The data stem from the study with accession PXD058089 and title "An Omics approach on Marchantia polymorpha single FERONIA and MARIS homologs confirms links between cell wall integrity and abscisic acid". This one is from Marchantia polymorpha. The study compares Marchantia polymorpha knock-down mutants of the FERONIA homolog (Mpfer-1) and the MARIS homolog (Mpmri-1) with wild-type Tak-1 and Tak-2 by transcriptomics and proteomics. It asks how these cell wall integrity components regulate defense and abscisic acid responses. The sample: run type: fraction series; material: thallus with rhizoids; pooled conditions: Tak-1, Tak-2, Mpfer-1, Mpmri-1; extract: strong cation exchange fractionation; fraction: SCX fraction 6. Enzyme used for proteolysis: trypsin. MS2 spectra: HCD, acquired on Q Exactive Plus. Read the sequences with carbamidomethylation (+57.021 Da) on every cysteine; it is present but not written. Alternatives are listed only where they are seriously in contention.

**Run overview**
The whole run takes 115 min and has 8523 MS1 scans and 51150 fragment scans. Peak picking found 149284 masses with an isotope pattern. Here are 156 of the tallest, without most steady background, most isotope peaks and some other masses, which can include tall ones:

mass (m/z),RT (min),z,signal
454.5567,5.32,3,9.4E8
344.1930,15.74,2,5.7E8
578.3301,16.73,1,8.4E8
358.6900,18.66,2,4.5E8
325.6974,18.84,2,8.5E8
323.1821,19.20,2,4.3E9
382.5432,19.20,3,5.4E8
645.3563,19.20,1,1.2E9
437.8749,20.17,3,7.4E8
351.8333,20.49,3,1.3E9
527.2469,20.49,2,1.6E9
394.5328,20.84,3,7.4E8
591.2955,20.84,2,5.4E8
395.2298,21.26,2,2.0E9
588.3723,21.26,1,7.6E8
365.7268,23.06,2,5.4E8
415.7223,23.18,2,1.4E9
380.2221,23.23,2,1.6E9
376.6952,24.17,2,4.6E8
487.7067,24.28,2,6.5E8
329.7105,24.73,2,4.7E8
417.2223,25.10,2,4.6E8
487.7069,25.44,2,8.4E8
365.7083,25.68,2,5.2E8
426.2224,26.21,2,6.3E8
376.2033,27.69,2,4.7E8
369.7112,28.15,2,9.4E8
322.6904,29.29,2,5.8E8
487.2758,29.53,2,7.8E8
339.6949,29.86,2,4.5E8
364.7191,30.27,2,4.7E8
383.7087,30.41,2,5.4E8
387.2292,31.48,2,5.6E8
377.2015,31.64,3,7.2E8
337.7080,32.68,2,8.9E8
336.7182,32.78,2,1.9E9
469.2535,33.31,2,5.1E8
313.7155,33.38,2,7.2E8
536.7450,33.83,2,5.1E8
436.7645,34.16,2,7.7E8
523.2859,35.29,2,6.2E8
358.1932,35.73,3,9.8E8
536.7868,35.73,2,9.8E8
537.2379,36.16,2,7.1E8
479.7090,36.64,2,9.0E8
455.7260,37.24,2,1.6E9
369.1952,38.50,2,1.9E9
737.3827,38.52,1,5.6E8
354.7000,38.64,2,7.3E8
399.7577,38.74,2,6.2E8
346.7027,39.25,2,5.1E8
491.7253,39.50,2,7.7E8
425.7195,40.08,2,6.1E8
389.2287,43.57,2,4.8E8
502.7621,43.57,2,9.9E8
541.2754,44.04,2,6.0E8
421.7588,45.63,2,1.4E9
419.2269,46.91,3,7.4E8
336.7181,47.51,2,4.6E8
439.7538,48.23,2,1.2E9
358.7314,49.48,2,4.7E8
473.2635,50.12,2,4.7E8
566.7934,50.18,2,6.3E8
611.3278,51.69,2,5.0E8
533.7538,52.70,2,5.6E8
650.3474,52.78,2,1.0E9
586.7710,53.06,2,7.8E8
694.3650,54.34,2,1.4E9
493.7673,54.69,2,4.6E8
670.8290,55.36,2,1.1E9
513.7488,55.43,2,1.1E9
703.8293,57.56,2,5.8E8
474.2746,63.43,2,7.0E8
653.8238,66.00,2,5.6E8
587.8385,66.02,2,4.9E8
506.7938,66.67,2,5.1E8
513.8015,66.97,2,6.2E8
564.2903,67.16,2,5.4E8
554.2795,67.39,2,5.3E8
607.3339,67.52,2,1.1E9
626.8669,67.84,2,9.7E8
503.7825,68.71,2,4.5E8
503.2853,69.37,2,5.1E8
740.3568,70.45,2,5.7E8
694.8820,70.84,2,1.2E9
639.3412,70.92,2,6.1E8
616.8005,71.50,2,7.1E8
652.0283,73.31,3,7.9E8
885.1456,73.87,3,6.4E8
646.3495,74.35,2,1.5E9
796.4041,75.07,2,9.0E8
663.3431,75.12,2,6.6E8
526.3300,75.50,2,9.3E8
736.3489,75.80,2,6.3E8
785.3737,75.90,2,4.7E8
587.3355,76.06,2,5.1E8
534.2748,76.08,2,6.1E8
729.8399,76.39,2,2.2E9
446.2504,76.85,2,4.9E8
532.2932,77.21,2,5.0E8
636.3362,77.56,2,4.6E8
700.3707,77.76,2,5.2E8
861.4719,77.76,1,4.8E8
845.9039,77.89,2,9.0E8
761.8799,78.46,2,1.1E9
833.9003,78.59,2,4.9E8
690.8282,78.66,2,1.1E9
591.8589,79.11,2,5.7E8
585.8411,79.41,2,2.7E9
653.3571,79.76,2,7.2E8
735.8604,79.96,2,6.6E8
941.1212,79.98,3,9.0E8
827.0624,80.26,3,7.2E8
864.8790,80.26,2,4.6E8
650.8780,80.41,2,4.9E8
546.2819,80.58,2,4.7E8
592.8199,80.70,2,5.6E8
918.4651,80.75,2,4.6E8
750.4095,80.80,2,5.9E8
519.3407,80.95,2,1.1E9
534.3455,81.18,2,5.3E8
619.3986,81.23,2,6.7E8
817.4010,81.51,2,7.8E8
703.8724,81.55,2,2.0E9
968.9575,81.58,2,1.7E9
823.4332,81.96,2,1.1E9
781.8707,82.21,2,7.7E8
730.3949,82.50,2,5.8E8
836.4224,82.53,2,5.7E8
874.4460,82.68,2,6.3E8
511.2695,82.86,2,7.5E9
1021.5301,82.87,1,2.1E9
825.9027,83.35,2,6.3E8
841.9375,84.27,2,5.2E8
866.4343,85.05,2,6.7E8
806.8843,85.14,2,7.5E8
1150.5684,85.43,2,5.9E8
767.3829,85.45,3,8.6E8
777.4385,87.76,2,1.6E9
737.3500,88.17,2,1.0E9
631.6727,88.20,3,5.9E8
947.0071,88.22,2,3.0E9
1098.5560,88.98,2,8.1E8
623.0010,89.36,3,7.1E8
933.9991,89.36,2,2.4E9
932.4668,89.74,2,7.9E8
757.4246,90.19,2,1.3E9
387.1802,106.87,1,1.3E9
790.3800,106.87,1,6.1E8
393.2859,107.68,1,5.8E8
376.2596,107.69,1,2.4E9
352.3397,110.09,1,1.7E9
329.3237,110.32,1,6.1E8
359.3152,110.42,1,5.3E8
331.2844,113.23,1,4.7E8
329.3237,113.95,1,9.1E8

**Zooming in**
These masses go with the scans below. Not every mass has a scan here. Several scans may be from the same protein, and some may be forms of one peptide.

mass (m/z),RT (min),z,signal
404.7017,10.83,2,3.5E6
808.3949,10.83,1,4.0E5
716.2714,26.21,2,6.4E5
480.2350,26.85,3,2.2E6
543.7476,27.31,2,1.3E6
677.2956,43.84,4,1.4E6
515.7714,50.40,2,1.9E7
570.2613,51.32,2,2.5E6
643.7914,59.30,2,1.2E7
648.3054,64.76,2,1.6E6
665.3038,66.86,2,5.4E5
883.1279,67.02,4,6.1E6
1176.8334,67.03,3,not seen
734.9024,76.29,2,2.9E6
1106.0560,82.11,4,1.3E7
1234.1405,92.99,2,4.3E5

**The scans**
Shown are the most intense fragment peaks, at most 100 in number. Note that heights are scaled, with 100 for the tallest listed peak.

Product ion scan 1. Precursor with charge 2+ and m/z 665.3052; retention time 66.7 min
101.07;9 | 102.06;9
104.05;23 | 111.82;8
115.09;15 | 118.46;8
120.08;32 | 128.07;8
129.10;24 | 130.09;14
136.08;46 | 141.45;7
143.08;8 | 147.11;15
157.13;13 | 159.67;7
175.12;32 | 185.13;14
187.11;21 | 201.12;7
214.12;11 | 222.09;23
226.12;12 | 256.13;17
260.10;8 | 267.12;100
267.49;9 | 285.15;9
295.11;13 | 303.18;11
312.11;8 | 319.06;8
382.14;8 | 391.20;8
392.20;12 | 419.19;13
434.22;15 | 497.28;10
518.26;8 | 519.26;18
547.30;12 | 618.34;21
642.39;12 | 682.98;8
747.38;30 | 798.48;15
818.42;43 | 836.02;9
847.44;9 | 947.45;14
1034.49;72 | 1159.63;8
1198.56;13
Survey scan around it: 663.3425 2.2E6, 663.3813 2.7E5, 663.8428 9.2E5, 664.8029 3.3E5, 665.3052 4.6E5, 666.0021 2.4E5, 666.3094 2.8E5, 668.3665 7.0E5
Peak labels: 101.07: imm(Q); 102.06: imm(E); 104.05: imm(M); 136.08: imm(Y); 157.13: int(AL-CO); 175.12: y1; 185.13: int(AL); 260.10: int(MQ); 267.12: a2; 295.11: b2; 303.18: y2; 382.14: b3; 434.22: y3; 547.30: y4; 618.34: y5; 747.38: y6; 818.42: y7; 947.45: y8; 1034.49: y9
Candidate sequences: {"MYSEAEALMQR at M+1": "99%"}
Protein: PROP1-like PPR domain-containing protein (AXG93_2891s1210, A0A176WLQ6)

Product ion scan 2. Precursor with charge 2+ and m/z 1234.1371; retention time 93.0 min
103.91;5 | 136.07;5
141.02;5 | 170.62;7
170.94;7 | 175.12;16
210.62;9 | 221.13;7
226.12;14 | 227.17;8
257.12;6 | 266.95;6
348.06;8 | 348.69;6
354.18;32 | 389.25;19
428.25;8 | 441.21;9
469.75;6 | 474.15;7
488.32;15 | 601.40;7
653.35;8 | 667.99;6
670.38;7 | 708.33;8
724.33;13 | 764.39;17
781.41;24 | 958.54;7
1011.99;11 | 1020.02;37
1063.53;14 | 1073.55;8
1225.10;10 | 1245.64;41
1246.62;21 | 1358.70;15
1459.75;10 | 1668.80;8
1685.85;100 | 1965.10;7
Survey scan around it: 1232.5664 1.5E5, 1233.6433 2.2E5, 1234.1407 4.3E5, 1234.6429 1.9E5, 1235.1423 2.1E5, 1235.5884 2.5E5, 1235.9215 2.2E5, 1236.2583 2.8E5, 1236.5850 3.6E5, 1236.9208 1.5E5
Peak labels: -
Candidate sequences: no reliable match

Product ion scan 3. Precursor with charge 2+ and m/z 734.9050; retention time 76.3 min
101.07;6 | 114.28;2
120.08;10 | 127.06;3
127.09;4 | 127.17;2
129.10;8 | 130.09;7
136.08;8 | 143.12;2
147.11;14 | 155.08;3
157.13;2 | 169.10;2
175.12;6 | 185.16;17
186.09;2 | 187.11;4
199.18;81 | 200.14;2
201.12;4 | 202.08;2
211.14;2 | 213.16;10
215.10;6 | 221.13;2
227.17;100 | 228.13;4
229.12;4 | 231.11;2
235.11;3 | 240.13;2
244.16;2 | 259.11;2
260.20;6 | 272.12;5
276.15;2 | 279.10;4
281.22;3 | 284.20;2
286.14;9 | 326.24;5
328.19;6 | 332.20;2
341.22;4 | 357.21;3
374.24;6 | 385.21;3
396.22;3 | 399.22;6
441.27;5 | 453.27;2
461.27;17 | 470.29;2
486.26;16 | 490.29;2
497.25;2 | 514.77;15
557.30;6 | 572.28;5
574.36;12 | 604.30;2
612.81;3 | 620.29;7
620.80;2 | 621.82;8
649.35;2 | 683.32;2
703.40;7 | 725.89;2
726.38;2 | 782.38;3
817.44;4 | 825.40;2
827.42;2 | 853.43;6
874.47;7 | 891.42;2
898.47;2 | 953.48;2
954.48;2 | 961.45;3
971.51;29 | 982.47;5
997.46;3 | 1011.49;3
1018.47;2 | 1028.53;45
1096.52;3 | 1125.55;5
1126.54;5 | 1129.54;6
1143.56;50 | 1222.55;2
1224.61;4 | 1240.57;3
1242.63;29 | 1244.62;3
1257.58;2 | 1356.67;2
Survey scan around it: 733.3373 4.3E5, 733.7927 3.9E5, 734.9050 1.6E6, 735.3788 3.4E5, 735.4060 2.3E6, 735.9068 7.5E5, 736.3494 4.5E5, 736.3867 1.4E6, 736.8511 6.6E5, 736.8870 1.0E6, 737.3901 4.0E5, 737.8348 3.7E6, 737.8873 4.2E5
Peak labels: 127.09: int(GP-CO); 129.10: y1-H2O; 130.09: y1-NH3; 147.11: y1; 155.08: int(GP); 185.16: int(LV-CO); 187.11: int(VD-CO); 199.18: a2; 200.14: int(NI-CO); 201.12: int(LS); 202.08: int(SN); 213.16: int(LV); 215.10: int(VD); 227.17: b2; 228.13: int(NI); 260.20: y2; 272.12: int(VDG); 326.24: b3; 328.19: int(LVD); 357.21: y3-NH3; 374.24: y3; 385.21: int(LVDG); 441.27: b4; 461.27: y4; 486.26: y9++; 514.77: y10++; 572.28: y11++; 574.36: y5; 612.81: y12-H2O++; 621.82: y12++; 703.40: y6; 817.44: y7; 874.47: y8; 954.48: y9-NH3; 971.51: y9; 1028.53: y10; 1125.55: y11-H2O; 1126.54: y11-NH3; 1143.56: y11; 1224.61: y12-H2O; 1242.63: y12
Candidate sequences: {"LLVDGPGNELSNIK": "99%"}
Protein: Uncharacterized protein (AXG93_3818s1270, A0A176VGT0)

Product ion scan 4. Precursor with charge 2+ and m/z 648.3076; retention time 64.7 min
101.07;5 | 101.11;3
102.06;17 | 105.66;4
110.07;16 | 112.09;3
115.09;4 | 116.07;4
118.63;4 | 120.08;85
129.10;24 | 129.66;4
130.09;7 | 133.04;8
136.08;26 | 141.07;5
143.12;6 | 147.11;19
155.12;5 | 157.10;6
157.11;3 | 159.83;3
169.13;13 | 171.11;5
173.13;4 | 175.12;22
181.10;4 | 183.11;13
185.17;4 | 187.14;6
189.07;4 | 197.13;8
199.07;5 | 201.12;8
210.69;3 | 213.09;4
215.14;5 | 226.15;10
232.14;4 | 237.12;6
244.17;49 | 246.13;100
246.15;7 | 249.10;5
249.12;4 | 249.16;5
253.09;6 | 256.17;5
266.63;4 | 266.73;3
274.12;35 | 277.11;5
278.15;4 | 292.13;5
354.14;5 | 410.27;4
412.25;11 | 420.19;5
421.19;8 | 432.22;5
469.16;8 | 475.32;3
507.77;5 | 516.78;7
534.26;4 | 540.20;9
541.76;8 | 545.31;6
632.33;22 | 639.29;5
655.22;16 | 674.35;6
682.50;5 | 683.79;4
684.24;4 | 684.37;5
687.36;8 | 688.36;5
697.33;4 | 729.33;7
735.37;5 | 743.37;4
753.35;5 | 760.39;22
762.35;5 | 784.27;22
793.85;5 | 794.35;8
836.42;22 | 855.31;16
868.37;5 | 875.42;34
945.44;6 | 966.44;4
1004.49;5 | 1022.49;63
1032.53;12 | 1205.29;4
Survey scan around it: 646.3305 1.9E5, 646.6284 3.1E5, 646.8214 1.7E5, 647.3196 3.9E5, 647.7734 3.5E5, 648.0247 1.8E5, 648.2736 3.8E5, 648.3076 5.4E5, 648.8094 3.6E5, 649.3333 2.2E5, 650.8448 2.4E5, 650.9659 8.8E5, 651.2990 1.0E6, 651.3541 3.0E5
Peak labels: 101.07: imm(Q); 102.06: imm(E); 112.09: imm(R-NH3); 120.08: imm(F); 133.04: a1; 157.11: y1-H2O; 173.13: int(SL-CO); 175.12: y1; 183.11: int(SL-H2O); 201.12: int(SL); 246.13: a2; 274.12: b2; 421.19: b3; 432.22: y3; 545.31: y4; 632.33: y5; 639.29: parent-H2O++; 743.37: y6-NH3; 760.39: y6; 875.42: y7; 1022.49: y8
Candidate sequences: {"CLFDQSLQER": "99%"}
Protein: Fe2OG dioxygenase domain-containing protein (AXG93_154s1940, A0A176VIL6)

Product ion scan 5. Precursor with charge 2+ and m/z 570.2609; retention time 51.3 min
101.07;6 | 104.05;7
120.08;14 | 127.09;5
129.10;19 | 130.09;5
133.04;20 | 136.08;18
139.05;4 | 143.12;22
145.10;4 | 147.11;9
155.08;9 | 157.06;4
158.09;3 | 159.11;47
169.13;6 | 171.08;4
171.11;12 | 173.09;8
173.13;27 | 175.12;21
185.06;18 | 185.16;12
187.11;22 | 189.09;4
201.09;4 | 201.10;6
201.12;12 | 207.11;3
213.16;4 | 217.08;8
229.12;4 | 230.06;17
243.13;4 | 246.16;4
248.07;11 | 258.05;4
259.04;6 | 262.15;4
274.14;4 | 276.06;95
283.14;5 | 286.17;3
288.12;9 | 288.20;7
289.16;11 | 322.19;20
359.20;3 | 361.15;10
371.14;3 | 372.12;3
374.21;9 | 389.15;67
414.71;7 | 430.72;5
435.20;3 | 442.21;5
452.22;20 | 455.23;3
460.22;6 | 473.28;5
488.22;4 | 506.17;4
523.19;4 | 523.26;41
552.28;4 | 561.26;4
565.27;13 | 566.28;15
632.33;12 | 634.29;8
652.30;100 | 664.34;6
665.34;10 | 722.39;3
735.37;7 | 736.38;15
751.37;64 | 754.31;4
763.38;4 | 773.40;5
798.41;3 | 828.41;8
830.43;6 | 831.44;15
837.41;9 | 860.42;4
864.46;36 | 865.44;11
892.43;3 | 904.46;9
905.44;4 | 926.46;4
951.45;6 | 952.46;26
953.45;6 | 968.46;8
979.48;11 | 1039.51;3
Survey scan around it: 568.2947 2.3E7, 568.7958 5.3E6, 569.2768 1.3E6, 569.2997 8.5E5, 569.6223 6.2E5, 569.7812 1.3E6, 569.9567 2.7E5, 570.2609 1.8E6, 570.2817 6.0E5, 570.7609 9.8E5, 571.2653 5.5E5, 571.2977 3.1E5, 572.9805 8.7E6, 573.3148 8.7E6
Peak labels: 133.04: a1; 136.08: imm(Y); 158.09: y1-NH3; 173.09: int(EA-CO); 175.12: y1; 185.16: int(LV-CO); 201.09: int(EA); 201.12: int(DL-CO); 213.16: int(LV); 229.12: int(DL); 248.07: a2; 258.05: b2-H2O; 276.06: b2; 289.16: y3; 361.15: a3; 371.14: b3-H2O; 389.15: b3; 435.20: y4-NH3; 452.22: y4; 460.22: a4; 488.22: b4; 523.26: y5; 634.29: y6-H2O; 652.30: y6; 751.37: y7; 864.46: y8; 979.48: y9
Candidate sequences: {"CDLVEAYGGR": "99%"}
Protein: EF-hand domain-containing protein (AXG93_4491s1180, A0A176WQD5)
Another precursor seems to contribute: SVSEAVGADFR (2+, m/z 569.28): 187.11: b2; 274.14: b3; 322.19: y2; 565.27: y5; 664.34: y6; 951.45: y9

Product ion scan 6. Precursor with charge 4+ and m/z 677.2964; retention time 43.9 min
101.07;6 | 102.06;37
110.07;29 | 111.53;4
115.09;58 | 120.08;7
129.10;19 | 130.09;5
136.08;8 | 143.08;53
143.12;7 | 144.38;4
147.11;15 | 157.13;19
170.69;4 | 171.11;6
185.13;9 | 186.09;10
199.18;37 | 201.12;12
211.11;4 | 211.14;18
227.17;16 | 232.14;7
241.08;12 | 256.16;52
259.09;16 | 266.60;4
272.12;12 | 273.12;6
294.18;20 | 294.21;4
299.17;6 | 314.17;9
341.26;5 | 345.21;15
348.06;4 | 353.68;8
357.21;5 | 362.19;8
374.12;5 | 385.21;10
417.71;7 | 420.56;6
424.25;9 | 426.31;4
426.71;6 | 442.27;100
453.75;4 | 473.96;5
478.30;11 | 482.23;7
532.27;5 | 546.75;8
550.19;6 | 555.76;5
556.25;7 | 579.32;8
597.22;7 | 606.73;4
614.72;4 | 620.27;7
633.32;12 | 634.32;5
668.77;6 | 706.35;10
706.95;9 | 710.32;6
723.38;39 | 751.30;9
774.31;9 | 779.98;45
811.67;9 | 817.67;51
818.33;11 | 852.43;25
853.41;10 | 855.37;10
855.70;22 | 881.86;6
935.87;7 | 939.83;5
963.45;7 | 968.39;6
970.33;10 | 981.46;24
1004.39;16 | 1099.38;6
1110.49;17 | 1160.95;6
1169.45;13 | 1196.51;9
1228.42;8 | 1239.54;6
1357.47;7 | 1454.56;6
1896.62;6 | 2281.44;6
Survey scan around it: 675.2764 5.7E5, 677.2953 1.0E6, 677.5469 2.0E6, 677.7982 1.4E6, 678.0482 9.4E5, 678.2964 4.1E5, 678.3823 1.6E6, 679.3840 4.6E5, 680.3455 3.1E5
Peak labels: 101.07: imm(Q); 102.06: imm(E); 110.07: imm(H); 115.09: a2; 129.10: y1-H2O; 130.09: y1-NH3; 143.08: b2; 147.11: y1; 157.13: int(AL-CO); 185.13: int(AL); 199.18: int(LL-CO); 201.12: int(LS); 227.17: int(LL); 241.08: int(EE-H2O); 256.16: b3; 259.09: int(EE); 345.21: y3; 353.68: y7-NH3++; 362.19: y7++; 374.12: int(EED); 417.71: y8-H2O++; 424.25: y4-H2O; 426.71: y8++; 442.27: y4; 482.23: y9-H2O++; 546.75: y10-H2O++; 555.76: y10++; 579.32: y5; 620.27: y11++; 706.35: y7-NH3; 723.38: y7; 779.98: y20+++; 817.67: y21+++; 852.43: y8; 855.37: y22+++; 855.70: y22+++ isotope; 935.87: y16++; 963.45: y9-H2O; 981.46: y9; 1004.39: y17++; 1110.49: y10; 1160.95: y20-NH3++; 1169.45: y20++; 1239.54: y11
Candidate sequences: {"AALLSDQHEEEDEEEEEGSHPPTK": "99%"}
Protein: EF-hand domain-containing protein (AXG93_4491s1180, A0A176WQD5)

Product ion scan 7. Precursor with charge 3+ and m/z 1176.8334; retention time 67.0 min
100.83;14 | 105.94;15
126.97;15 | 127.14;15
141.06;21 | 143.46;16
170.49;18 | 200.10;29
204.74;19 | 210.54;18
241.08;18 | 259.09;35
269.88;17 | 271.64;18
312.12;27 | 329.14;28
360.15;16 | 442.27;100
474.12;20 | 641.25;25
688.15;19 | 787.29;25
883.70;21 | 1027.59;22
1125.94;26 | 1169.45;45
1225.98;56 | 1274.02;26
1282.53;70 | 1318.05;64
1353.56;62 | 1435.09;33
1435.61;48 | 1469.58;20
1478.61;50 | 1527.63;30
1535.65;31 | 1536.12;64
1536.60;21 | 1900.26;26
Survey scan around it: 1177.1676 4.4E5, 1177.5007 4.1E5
Peak labels: 241.08: b2-H2O; 259.09: b2; 312.12: b3-H2O; 442.27: y4; 641.25: b6-H2O; 1125.94: y19++; 1169.45: y20++; 1225.98: y21++; 1274.02: b22++; 1282.53: y22++; 1318.05: y23++; 1353.56: y24++; 1435.09: y25++; 1478.61: y26++; 1535.65: y27++
Candidate sequences: {"EEAQNSYAALLSDQHEEEDEEEEEGSHPPTK at M+1": "90%"}
Protein: EF-hand domain-containing protein (AXG93_4491s1180, A0A176WQD5)

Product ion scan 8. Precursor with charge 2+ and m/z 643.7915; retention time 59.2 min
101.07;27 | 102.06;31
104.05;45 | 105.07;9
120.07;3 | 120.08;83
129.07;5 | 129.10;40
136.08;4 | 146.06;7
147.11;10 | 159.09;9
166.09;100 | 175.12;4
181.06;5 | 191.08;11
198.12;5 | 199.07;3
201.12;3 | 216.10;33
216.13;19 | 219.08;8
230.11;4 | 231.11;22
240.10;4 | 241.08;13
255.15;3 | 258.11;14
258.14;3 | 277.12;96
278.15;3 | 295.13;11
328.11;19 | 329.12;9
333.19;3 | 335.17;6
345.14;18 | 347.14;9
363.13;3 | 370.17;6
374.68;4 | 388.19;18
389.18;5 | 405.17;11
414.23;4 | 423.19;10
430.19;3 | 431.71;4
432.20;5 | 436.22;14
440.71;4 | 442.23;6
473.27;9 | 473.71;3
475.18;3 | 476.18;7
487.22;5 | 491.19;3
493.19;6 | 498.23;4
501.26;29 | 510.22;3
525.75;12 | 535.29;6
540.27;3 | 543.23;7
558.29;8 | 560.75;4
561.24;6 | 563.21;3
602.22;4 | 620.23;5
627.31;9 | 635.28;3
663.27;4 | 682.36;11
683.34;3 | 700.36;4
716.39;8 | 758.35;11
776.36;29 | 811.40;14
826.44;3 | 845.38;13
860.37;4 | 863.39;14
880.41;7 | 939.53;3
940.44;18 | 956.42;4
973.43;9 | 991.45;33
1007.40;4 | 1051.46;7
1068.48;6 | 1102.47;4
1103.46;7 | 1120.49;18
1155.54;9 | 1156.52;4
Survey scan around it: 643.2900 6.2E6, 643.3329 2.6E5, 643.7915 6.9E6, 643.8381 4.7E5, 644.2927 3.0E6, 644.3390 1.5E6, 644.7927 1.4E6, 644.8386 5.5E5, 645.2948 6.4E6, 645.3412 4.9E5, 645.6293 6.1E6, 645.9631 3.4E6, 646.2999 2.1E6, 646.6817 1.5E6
Peak labels: 101.07: imm(Q); 102.06: imm(E); 104.05: imm(M); 120.08: imm(F); 166.09: y1; 191.08: int(SM-CO); 198.12: b2-H2O; 216.10: int(SQ); 216.13: b2; 219.08: int(SM); 230.11: int(QE-CO); 240.10: int(QE-H2O); 255.15: b3-H2O; 258.11: int(QE); 258.14: int(IGS); 277.12: y2-H2O; 295.13: y2; 329.12: int(MSQ-H2O); 345.14: int(SQE); 347.14: int(MSQ); 363.13: int(GSMS); 370.17: b4-H2O; 389.18: int(IGSM); 405.17: y3-H2O; 414.23: int(KGDI); 423.19: y3; 432.20: b9++; 473.27: a5; 476.18: int(MSQE); 487.22: b10-H2O++; 493.19: y4-NH3; 501.26: b5; 510.22: y4; 540.27: b6-H2O; 558.29: b6; 560.75: b11++; 627.31: b7-H2O; 758.35: b8-H2O; 776.36: b8; 845.38: b9-H2O; 863.39: b9; 973.43: b10-H2O; 991.45: b10; 1102.47: b11-H2O; 1103.46: b11-NH3; 1120.49: b11
Candidate sequences: {"SKGDIGSMSQEF at M+1": "90%"}
Protein: Histone H2A (AXG93_1629s1020, A0A176WE44)

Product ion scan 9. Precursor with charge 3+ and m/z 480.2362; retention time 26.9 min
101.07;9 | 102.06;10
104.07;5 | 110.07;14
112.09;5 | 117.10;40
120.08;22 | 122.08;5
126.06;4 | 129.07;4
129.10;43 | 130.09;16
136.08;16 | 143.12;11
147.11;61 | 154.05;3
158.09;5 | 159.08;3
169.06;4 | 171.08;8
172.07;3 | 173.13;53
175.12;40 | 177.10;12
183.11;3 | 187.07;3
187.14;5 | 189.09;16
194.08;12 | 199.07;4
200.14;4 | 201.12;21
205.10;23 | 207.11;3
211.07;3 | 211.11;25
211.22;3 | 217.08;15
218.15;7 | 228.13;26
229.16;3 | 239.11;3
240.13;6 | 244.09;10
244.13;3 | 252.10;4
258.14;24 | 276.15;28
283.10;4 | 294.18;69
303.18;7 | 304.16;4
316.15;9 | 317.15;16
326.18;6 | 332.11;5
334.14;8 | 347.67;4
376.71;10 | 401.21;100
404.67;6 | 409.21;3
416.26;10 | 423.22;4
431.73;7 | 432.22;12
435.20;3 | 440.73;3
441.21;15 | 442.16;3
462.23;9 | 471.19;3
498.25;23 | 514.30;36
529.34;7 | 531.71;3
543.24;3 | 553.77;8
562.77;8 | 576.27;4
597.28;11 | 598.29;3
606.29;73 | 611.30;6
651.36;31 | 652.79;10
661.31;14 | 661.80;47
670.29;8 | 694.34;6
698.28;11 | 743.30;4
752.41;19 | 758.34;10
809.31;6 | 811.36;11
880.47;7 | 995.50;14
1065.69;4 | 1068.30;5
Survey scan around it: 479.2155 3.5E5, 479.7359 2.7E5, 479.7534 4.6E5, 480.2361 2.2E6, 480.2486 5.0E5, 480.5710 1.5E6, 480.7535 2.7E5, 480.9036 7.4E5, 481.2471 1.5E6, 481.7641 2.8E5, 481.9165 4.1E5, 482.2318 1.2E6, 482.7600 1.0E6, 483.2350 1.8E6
Peak labels: 101.07: imm(Q); 102.06: imm(E); 110.07: imm(H); 112.09: imm(R-NH3); 158.09: y1-NH3; 175.12: y1; 189.09: int(SE-CO); 199.07: int(SE-H2O); 200.14: a2; 211.11: b2-NH3; 217.08: int(SE); 228.13: b2; 239.11: int(TH); 244.09: int(DQ); 304.16: y2; 326.18: y5++; 332.11: int(SED); 376.71: y6++; 401.21: y3; 431.73: y7-H2O++; 432.22: y7-NH3++; 440.73: y7++; 498.25: y8++; 514.30: y4; 553.77: y9-H2O++; 562.77: y9++; 597.28: y10-H2O++; 606.29: y10++; 651.36: y5; 661.31: y11-H2O++; 661.80: y11-NH3++; 752.41: y6; 880.47: y7; 995.50: y8
Candidate sequences: {"VQSEDQTHLPER": "99%"}
Protein: Uncharacterized protein (AXG93_3818s1270, A0A176VGT0)

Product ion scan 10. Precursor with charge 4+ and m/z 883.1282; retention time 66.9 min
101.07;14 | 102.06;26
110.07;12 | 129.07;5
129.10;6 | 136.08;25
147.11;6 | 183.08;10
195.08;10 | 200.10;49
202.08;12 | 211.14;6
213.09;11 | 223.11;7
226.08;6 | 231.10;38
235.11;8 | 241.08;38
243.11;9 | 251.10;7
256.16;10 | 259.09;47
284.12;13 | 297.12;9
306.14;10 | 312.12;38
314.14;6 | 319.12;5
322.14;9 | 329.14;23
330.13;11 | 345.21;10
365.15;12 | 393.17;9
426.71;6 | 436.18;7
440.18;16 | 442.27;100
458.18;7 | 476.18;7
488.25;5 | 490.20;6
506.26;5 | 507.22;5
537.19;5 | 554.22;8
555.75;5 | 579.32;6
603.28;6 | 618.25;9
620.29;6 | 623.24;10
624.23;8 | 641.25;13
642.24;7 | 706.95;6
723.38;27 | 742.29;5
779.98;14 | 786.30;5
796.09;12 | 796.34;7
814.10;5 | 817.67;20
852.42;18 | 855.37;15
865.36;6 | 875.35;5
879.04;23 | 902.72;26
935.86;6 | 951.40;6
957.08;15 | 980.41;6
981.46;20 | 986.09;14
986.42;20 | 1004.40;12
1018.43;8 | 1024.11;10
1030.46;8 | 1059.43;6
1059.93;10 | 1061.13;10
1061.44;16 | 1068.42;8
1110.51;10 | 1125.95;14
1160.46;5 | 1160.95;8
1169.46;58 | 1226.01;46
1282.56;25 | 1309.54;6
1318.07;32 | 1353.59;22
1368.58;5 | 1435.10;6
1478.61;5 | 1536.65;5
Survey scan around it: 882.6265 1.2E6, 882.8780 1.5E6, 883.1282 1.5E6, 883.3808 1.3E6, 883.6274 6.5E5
Peak labels: 101.07: imm(Q); 102.06: a1; 110.07: imm(H); 129.10: y1-H2O; 136.08: imm(Y); 147.11: y1; 200.10: int(AQ); 202.08: int(NS); 223.11: int(SY-CO); 231.10: a2; 235.11: int(YA); 241.08: b2-H2O; 243.11: int(QN); 251.10: int(SY); 256.16: int(AAL); 259.09: b2; 306.14: int(YAA); 312.12: b3-H2O; 314.14: int(AQN); 322.14: int(SYA); 329.14: int(EAQ); 330.13: b3; 345.21: y3; 365.15: int(NSY); 393.17: int(SYAA); 426.71: y8++; 436.18: int(NSYA); 440.18: b4-H2O; 442.27: y4; 458.18: b4; 554.22: b5-H2O; 555.75: y10++; 579.32: y5; 620.29: y11++; 641.25: b6-H2O; 642.24: b6-NH3; 723.38: y7; 779.98: y20+++; 817.67: y21+++; 852.42: y8; 855.37: y22+++; 875.35: b8-H2O; 879.04: y23+++; 902.72: y24+++; 935.86: y16++; 957.08: y25+++; 981.46: y9; 986.09: y26+++; 1004.40: y17++; 1024.11: y27+++; 1059.43: y18-H2O++; 1059.93: y18-NH3++; 1068.42: y18++; 1110.51: y10; 1125.95: y19++; 1160.46: y20-H2O++; 1160.95: y20-NH3++; 1169.46: y20++; 1226.01: y21++; 1282.56: y22++; 1309.54: y23-NH3++; 1318.07: y23++; 1353.59: y24++; 1368.58: y12; 1435.10: y25++; 1478.61: y26++
Candidate sequences: {"EEAQNSYAALLSDQHEEEDEEEEEGSHPPTK at M+2": "99%"}
Protein: EF-hand domain-containing protein (AXG93_4491s1180, A0A176WQD5)

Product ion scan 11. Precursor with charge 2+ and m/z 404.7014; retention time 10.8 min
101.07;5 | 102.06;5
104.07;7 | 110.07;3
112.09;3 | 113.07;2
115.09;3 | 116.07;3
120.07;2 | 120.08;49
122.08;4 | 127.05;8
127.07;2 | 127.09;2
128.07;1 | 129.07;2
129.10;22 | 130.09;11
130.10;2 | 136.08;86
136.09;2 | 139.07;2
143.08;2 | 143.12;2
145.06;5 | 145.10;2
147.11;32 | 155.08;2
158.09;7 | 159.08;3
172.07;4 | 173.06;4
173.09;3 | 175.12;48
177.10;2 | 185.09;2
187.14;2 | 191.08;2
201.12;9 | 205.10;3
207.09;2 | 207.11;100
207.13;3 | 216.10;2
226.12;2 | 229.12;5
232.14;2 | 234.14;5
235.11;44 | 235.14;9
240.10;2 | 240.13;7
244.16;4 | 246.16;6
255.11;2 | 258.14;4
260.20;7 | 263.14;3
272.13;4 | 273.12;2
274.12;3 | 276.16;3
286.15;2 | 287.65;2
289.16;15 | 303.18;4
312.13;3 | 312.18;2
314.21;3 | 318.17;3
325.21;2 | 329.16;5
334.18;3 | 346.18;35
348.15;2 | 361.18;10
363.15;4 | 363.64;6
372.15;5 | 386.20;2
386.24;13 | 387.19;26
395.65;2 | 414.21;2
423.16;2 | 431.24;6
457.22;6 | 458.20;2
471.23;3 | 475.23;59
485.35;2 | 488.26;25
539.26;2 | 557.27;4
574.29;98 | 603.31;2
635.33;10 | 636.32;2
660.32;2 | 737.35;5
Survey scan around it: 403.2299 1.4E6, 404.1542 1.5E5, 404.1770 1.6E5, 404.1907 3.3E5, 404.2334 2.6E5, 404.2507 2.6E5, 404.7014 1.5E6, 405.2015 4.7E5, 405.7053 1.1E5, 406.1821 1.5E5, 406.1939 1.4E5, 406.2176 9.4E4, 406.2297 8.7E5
Peak labels: 102.06: imm(E); 112.09: imm(R-NH3); 136.08: imm(Y); 158.09: y1-NH3; 172.07: int(GN); 175.12: y1; 201.12: int(VE-CO); 207.11: a2; 229.12: int(VE); 235.11: b2; 235.14: int(YV-CO); 263.14: int(YV); 272.13: y2-NH3; 287.65: y5++; 289.16: y2; 329.16: y3-NH3; 334.18: b3; 346.18: y3; 457.22: y4-H2O; 458.20: y4-NH3; 475.23: y4; 557.27: y5-NH3; 574.29: y5; 737.35: y6
Candidate sequences: {"AYVEGNR": "99%"}
Protein: PROP1-like PPR domain-containing protein (AXG93_2891s1210, A0A176WLQ6)

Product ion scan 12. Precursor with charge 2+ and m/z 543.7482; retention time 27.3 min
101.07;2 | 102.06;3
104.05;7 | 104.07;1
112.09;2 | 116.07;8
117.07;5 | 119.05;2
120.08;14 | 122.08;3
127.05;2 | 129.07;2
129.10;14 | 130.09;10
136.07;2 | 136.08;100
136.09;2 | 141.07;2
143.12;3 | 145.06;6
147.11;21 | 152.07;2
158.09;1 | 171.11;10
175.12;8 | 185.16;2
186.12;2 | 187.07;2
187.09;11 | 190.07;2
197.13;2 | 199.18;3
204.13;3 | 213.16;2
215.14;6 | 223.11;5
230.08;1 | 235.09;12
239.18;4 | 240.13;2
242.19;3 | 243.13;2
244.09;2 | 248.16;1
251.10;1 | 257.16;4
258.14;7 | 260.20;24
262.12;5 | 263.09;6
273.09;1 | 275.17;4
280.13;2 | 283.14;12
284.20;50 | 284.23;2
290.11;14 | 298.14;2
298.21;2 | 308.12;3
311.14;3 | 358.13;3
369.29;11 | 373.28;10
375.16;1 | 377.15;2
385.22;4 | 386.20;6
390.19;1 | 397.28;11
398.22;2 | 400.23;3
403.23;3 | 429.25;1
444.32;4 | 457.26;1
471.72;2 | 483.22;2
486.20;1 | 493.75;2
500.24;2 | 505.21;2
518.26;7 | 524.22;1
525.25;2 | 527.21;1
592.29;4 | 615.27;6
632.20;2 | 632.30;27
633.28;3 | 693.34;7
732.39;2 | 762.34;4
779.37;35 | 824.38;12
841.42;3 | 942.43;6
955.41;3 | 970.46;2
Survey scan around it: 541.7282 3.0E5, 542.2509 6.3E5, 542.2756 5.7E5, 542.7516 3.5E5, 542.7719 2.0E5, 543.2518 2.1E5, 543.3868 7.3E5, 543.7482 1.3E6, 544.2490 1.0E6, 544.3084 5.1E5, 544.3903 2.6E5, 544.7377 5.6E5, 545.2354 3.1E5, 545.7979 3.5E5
Peak labels: 101.07: imm(Q); 117.07: a2; 120.08: imm(F); 127.05: b2-H2O; 129.10: y1-H2O; 130.09: y1-NH3; 136.08: imm(Y); 145.06: b2; 147.11: y1; 223.11: int(SY-CO); 230.08: int(ND); 244.09: int(DQ); 251.10: int(SY); 257.16: y2-H2O; 258.14: y2-NH3; 262.12: int(FN); 275.17: y2; 280.13: a3; 283.14: int(YF-CO); 290.11: b3-H2O; 308.12: b3; 311.14: int(YF); 358.13: int(NDQ); 377.15: int(FND); 385.22: y3-H2O; 386.20: y3-NH3; 390.19: y6++; 403.23: y3; 471.72: y7++; 486.20: int(NDQQ); 500.24: y4-H2O; 518.26: y4; 615.27: y5-NH3; 632.30: y5; 762.34: y6-NH3; 779.37: y6; 942.43: y7
Candidate sequences: {"GSYFNDQQK": "99%"}
Protein: PROP1-like PPR domain-containing protein (AXG93_2891s1210, A0A176WLQ6)

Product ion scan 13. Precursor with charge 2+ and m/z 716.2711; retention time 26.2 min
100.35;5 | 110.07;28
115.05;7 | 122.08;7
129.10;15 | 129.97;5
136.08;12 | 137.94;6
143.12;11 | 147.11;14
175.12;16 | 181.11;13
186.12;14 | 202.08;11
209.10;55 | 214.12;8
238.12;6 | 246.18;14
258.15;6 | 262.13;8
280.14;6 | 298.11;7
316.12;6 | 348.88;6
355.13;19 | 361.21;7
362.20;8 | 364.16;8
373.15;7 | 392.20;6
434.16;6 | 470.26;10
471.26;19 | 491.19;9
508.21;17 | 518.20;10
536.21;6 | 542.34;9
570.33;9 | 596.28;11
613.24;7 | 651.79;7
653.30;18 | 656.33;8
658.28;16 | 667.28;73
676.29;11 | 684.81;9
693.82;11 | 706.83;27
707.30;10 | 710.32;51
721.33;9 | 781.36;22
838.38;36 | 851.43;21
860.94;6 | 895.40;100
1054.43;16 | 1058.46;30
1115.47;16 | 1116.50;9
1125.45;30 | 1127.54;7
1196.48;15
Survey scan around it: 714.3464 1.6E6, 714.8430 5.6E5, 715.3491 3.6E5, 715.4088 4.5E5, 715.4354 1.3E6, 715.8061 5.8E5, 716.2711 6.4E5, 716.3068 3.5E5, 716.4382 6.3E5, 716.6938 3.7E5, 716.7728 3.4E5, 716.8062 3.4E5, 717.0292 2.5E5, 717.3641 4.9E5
Peak labels: -
Candidate sequences: no confident match
Part of the spectrum fits: SGGGGGYGGAGGGGGYSR (2+, m/z 715.81): 175.12: y1; 202.08: b3; 316.12: b5; 373.15: b6; 596.28: y6; 653.30: y7; 710.32: y8; 781.36: y9; 838.38: y10; 895.40: y11; 1058.46: y12

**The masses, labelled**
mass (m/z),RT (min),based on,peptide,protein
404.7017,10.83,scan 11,AYVEGNR,PROP1-like PPR domain-containing protein (A0A176WLQ6)
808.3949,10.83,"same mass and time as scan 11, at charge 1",AYVEGNR,PROP1-like PPR domain-containing protein (A0A176WLQ6)
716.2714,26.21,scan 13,unknown,-
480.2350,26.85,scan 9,VQSEDQTHLPER,Uncharacterized protein (A0A176VGT0)
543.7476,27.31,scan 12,GSYFNDQQK,PROP1-like PPR domain-containing protein (A0A176WLQ6)
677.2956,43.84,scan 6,AALLSDQHEEEDEEEEEGSHPPTK,EF-hand domain-containing protein (A0A176WQD5)
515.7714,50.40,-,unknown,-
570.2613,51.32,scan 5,CDLVEAYGGR,EF-hand domain-containing protein (A0A176WQD5)
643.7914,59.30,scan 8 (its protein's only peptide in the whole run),SKGDIGSMSQEF at M+1,Histone H2A (A0A176WE44) (rests on one peptide)
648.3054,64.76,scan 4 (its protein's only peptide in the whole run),CLFDQSLQER,Fe2OG dioxygenase domain-containing protein (A0A176VIL6) (rests on one peptide)
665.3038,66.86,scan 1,MYSEAEALMQR at M+1,PROP1-like PPR domain-containing protein (A0A176WLQ6)
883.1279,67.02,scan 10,EEAQNSYAALLSDQHEEEDEEEEEGSHPPTK at M+2,EF-hand domain-containing protein (A0A176WQD5)
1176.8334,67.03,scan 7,EEAQNSYAALLSDQHEEEDEEEEEGSHPPTK at M+1,EF-hand domain-containing protein (A0A176WQD5)
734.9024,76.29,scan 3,LLVDGPGNELSNIK,Uncharacterized protein (A0A176VGT0)
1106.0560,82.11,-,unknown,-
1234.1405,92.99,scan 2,unknown,-

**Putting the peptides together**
- Scans 1, 11 and 12: 3 peptides of PROP1-like PPR domain-containing protein (AXG93_2891s1210, A0A176WLQ6). These scans cover residues 87-95, 212-222 and 241-247 of its 536 residues.
- Scans 3 and 9: 2 peptides of Uncharacterized protein (AXG93_3818s1270, A0A176VGT0). These scans cover residues 652-677 of its 1081 residues.
- Scans 5, 6, 7 and 10: 3 peptides of EF-hand domain-containing protein (AXG93_4491s1180, A0A176WQD5). These scans cover residues 193-202 and 435-465 of its 625 residues.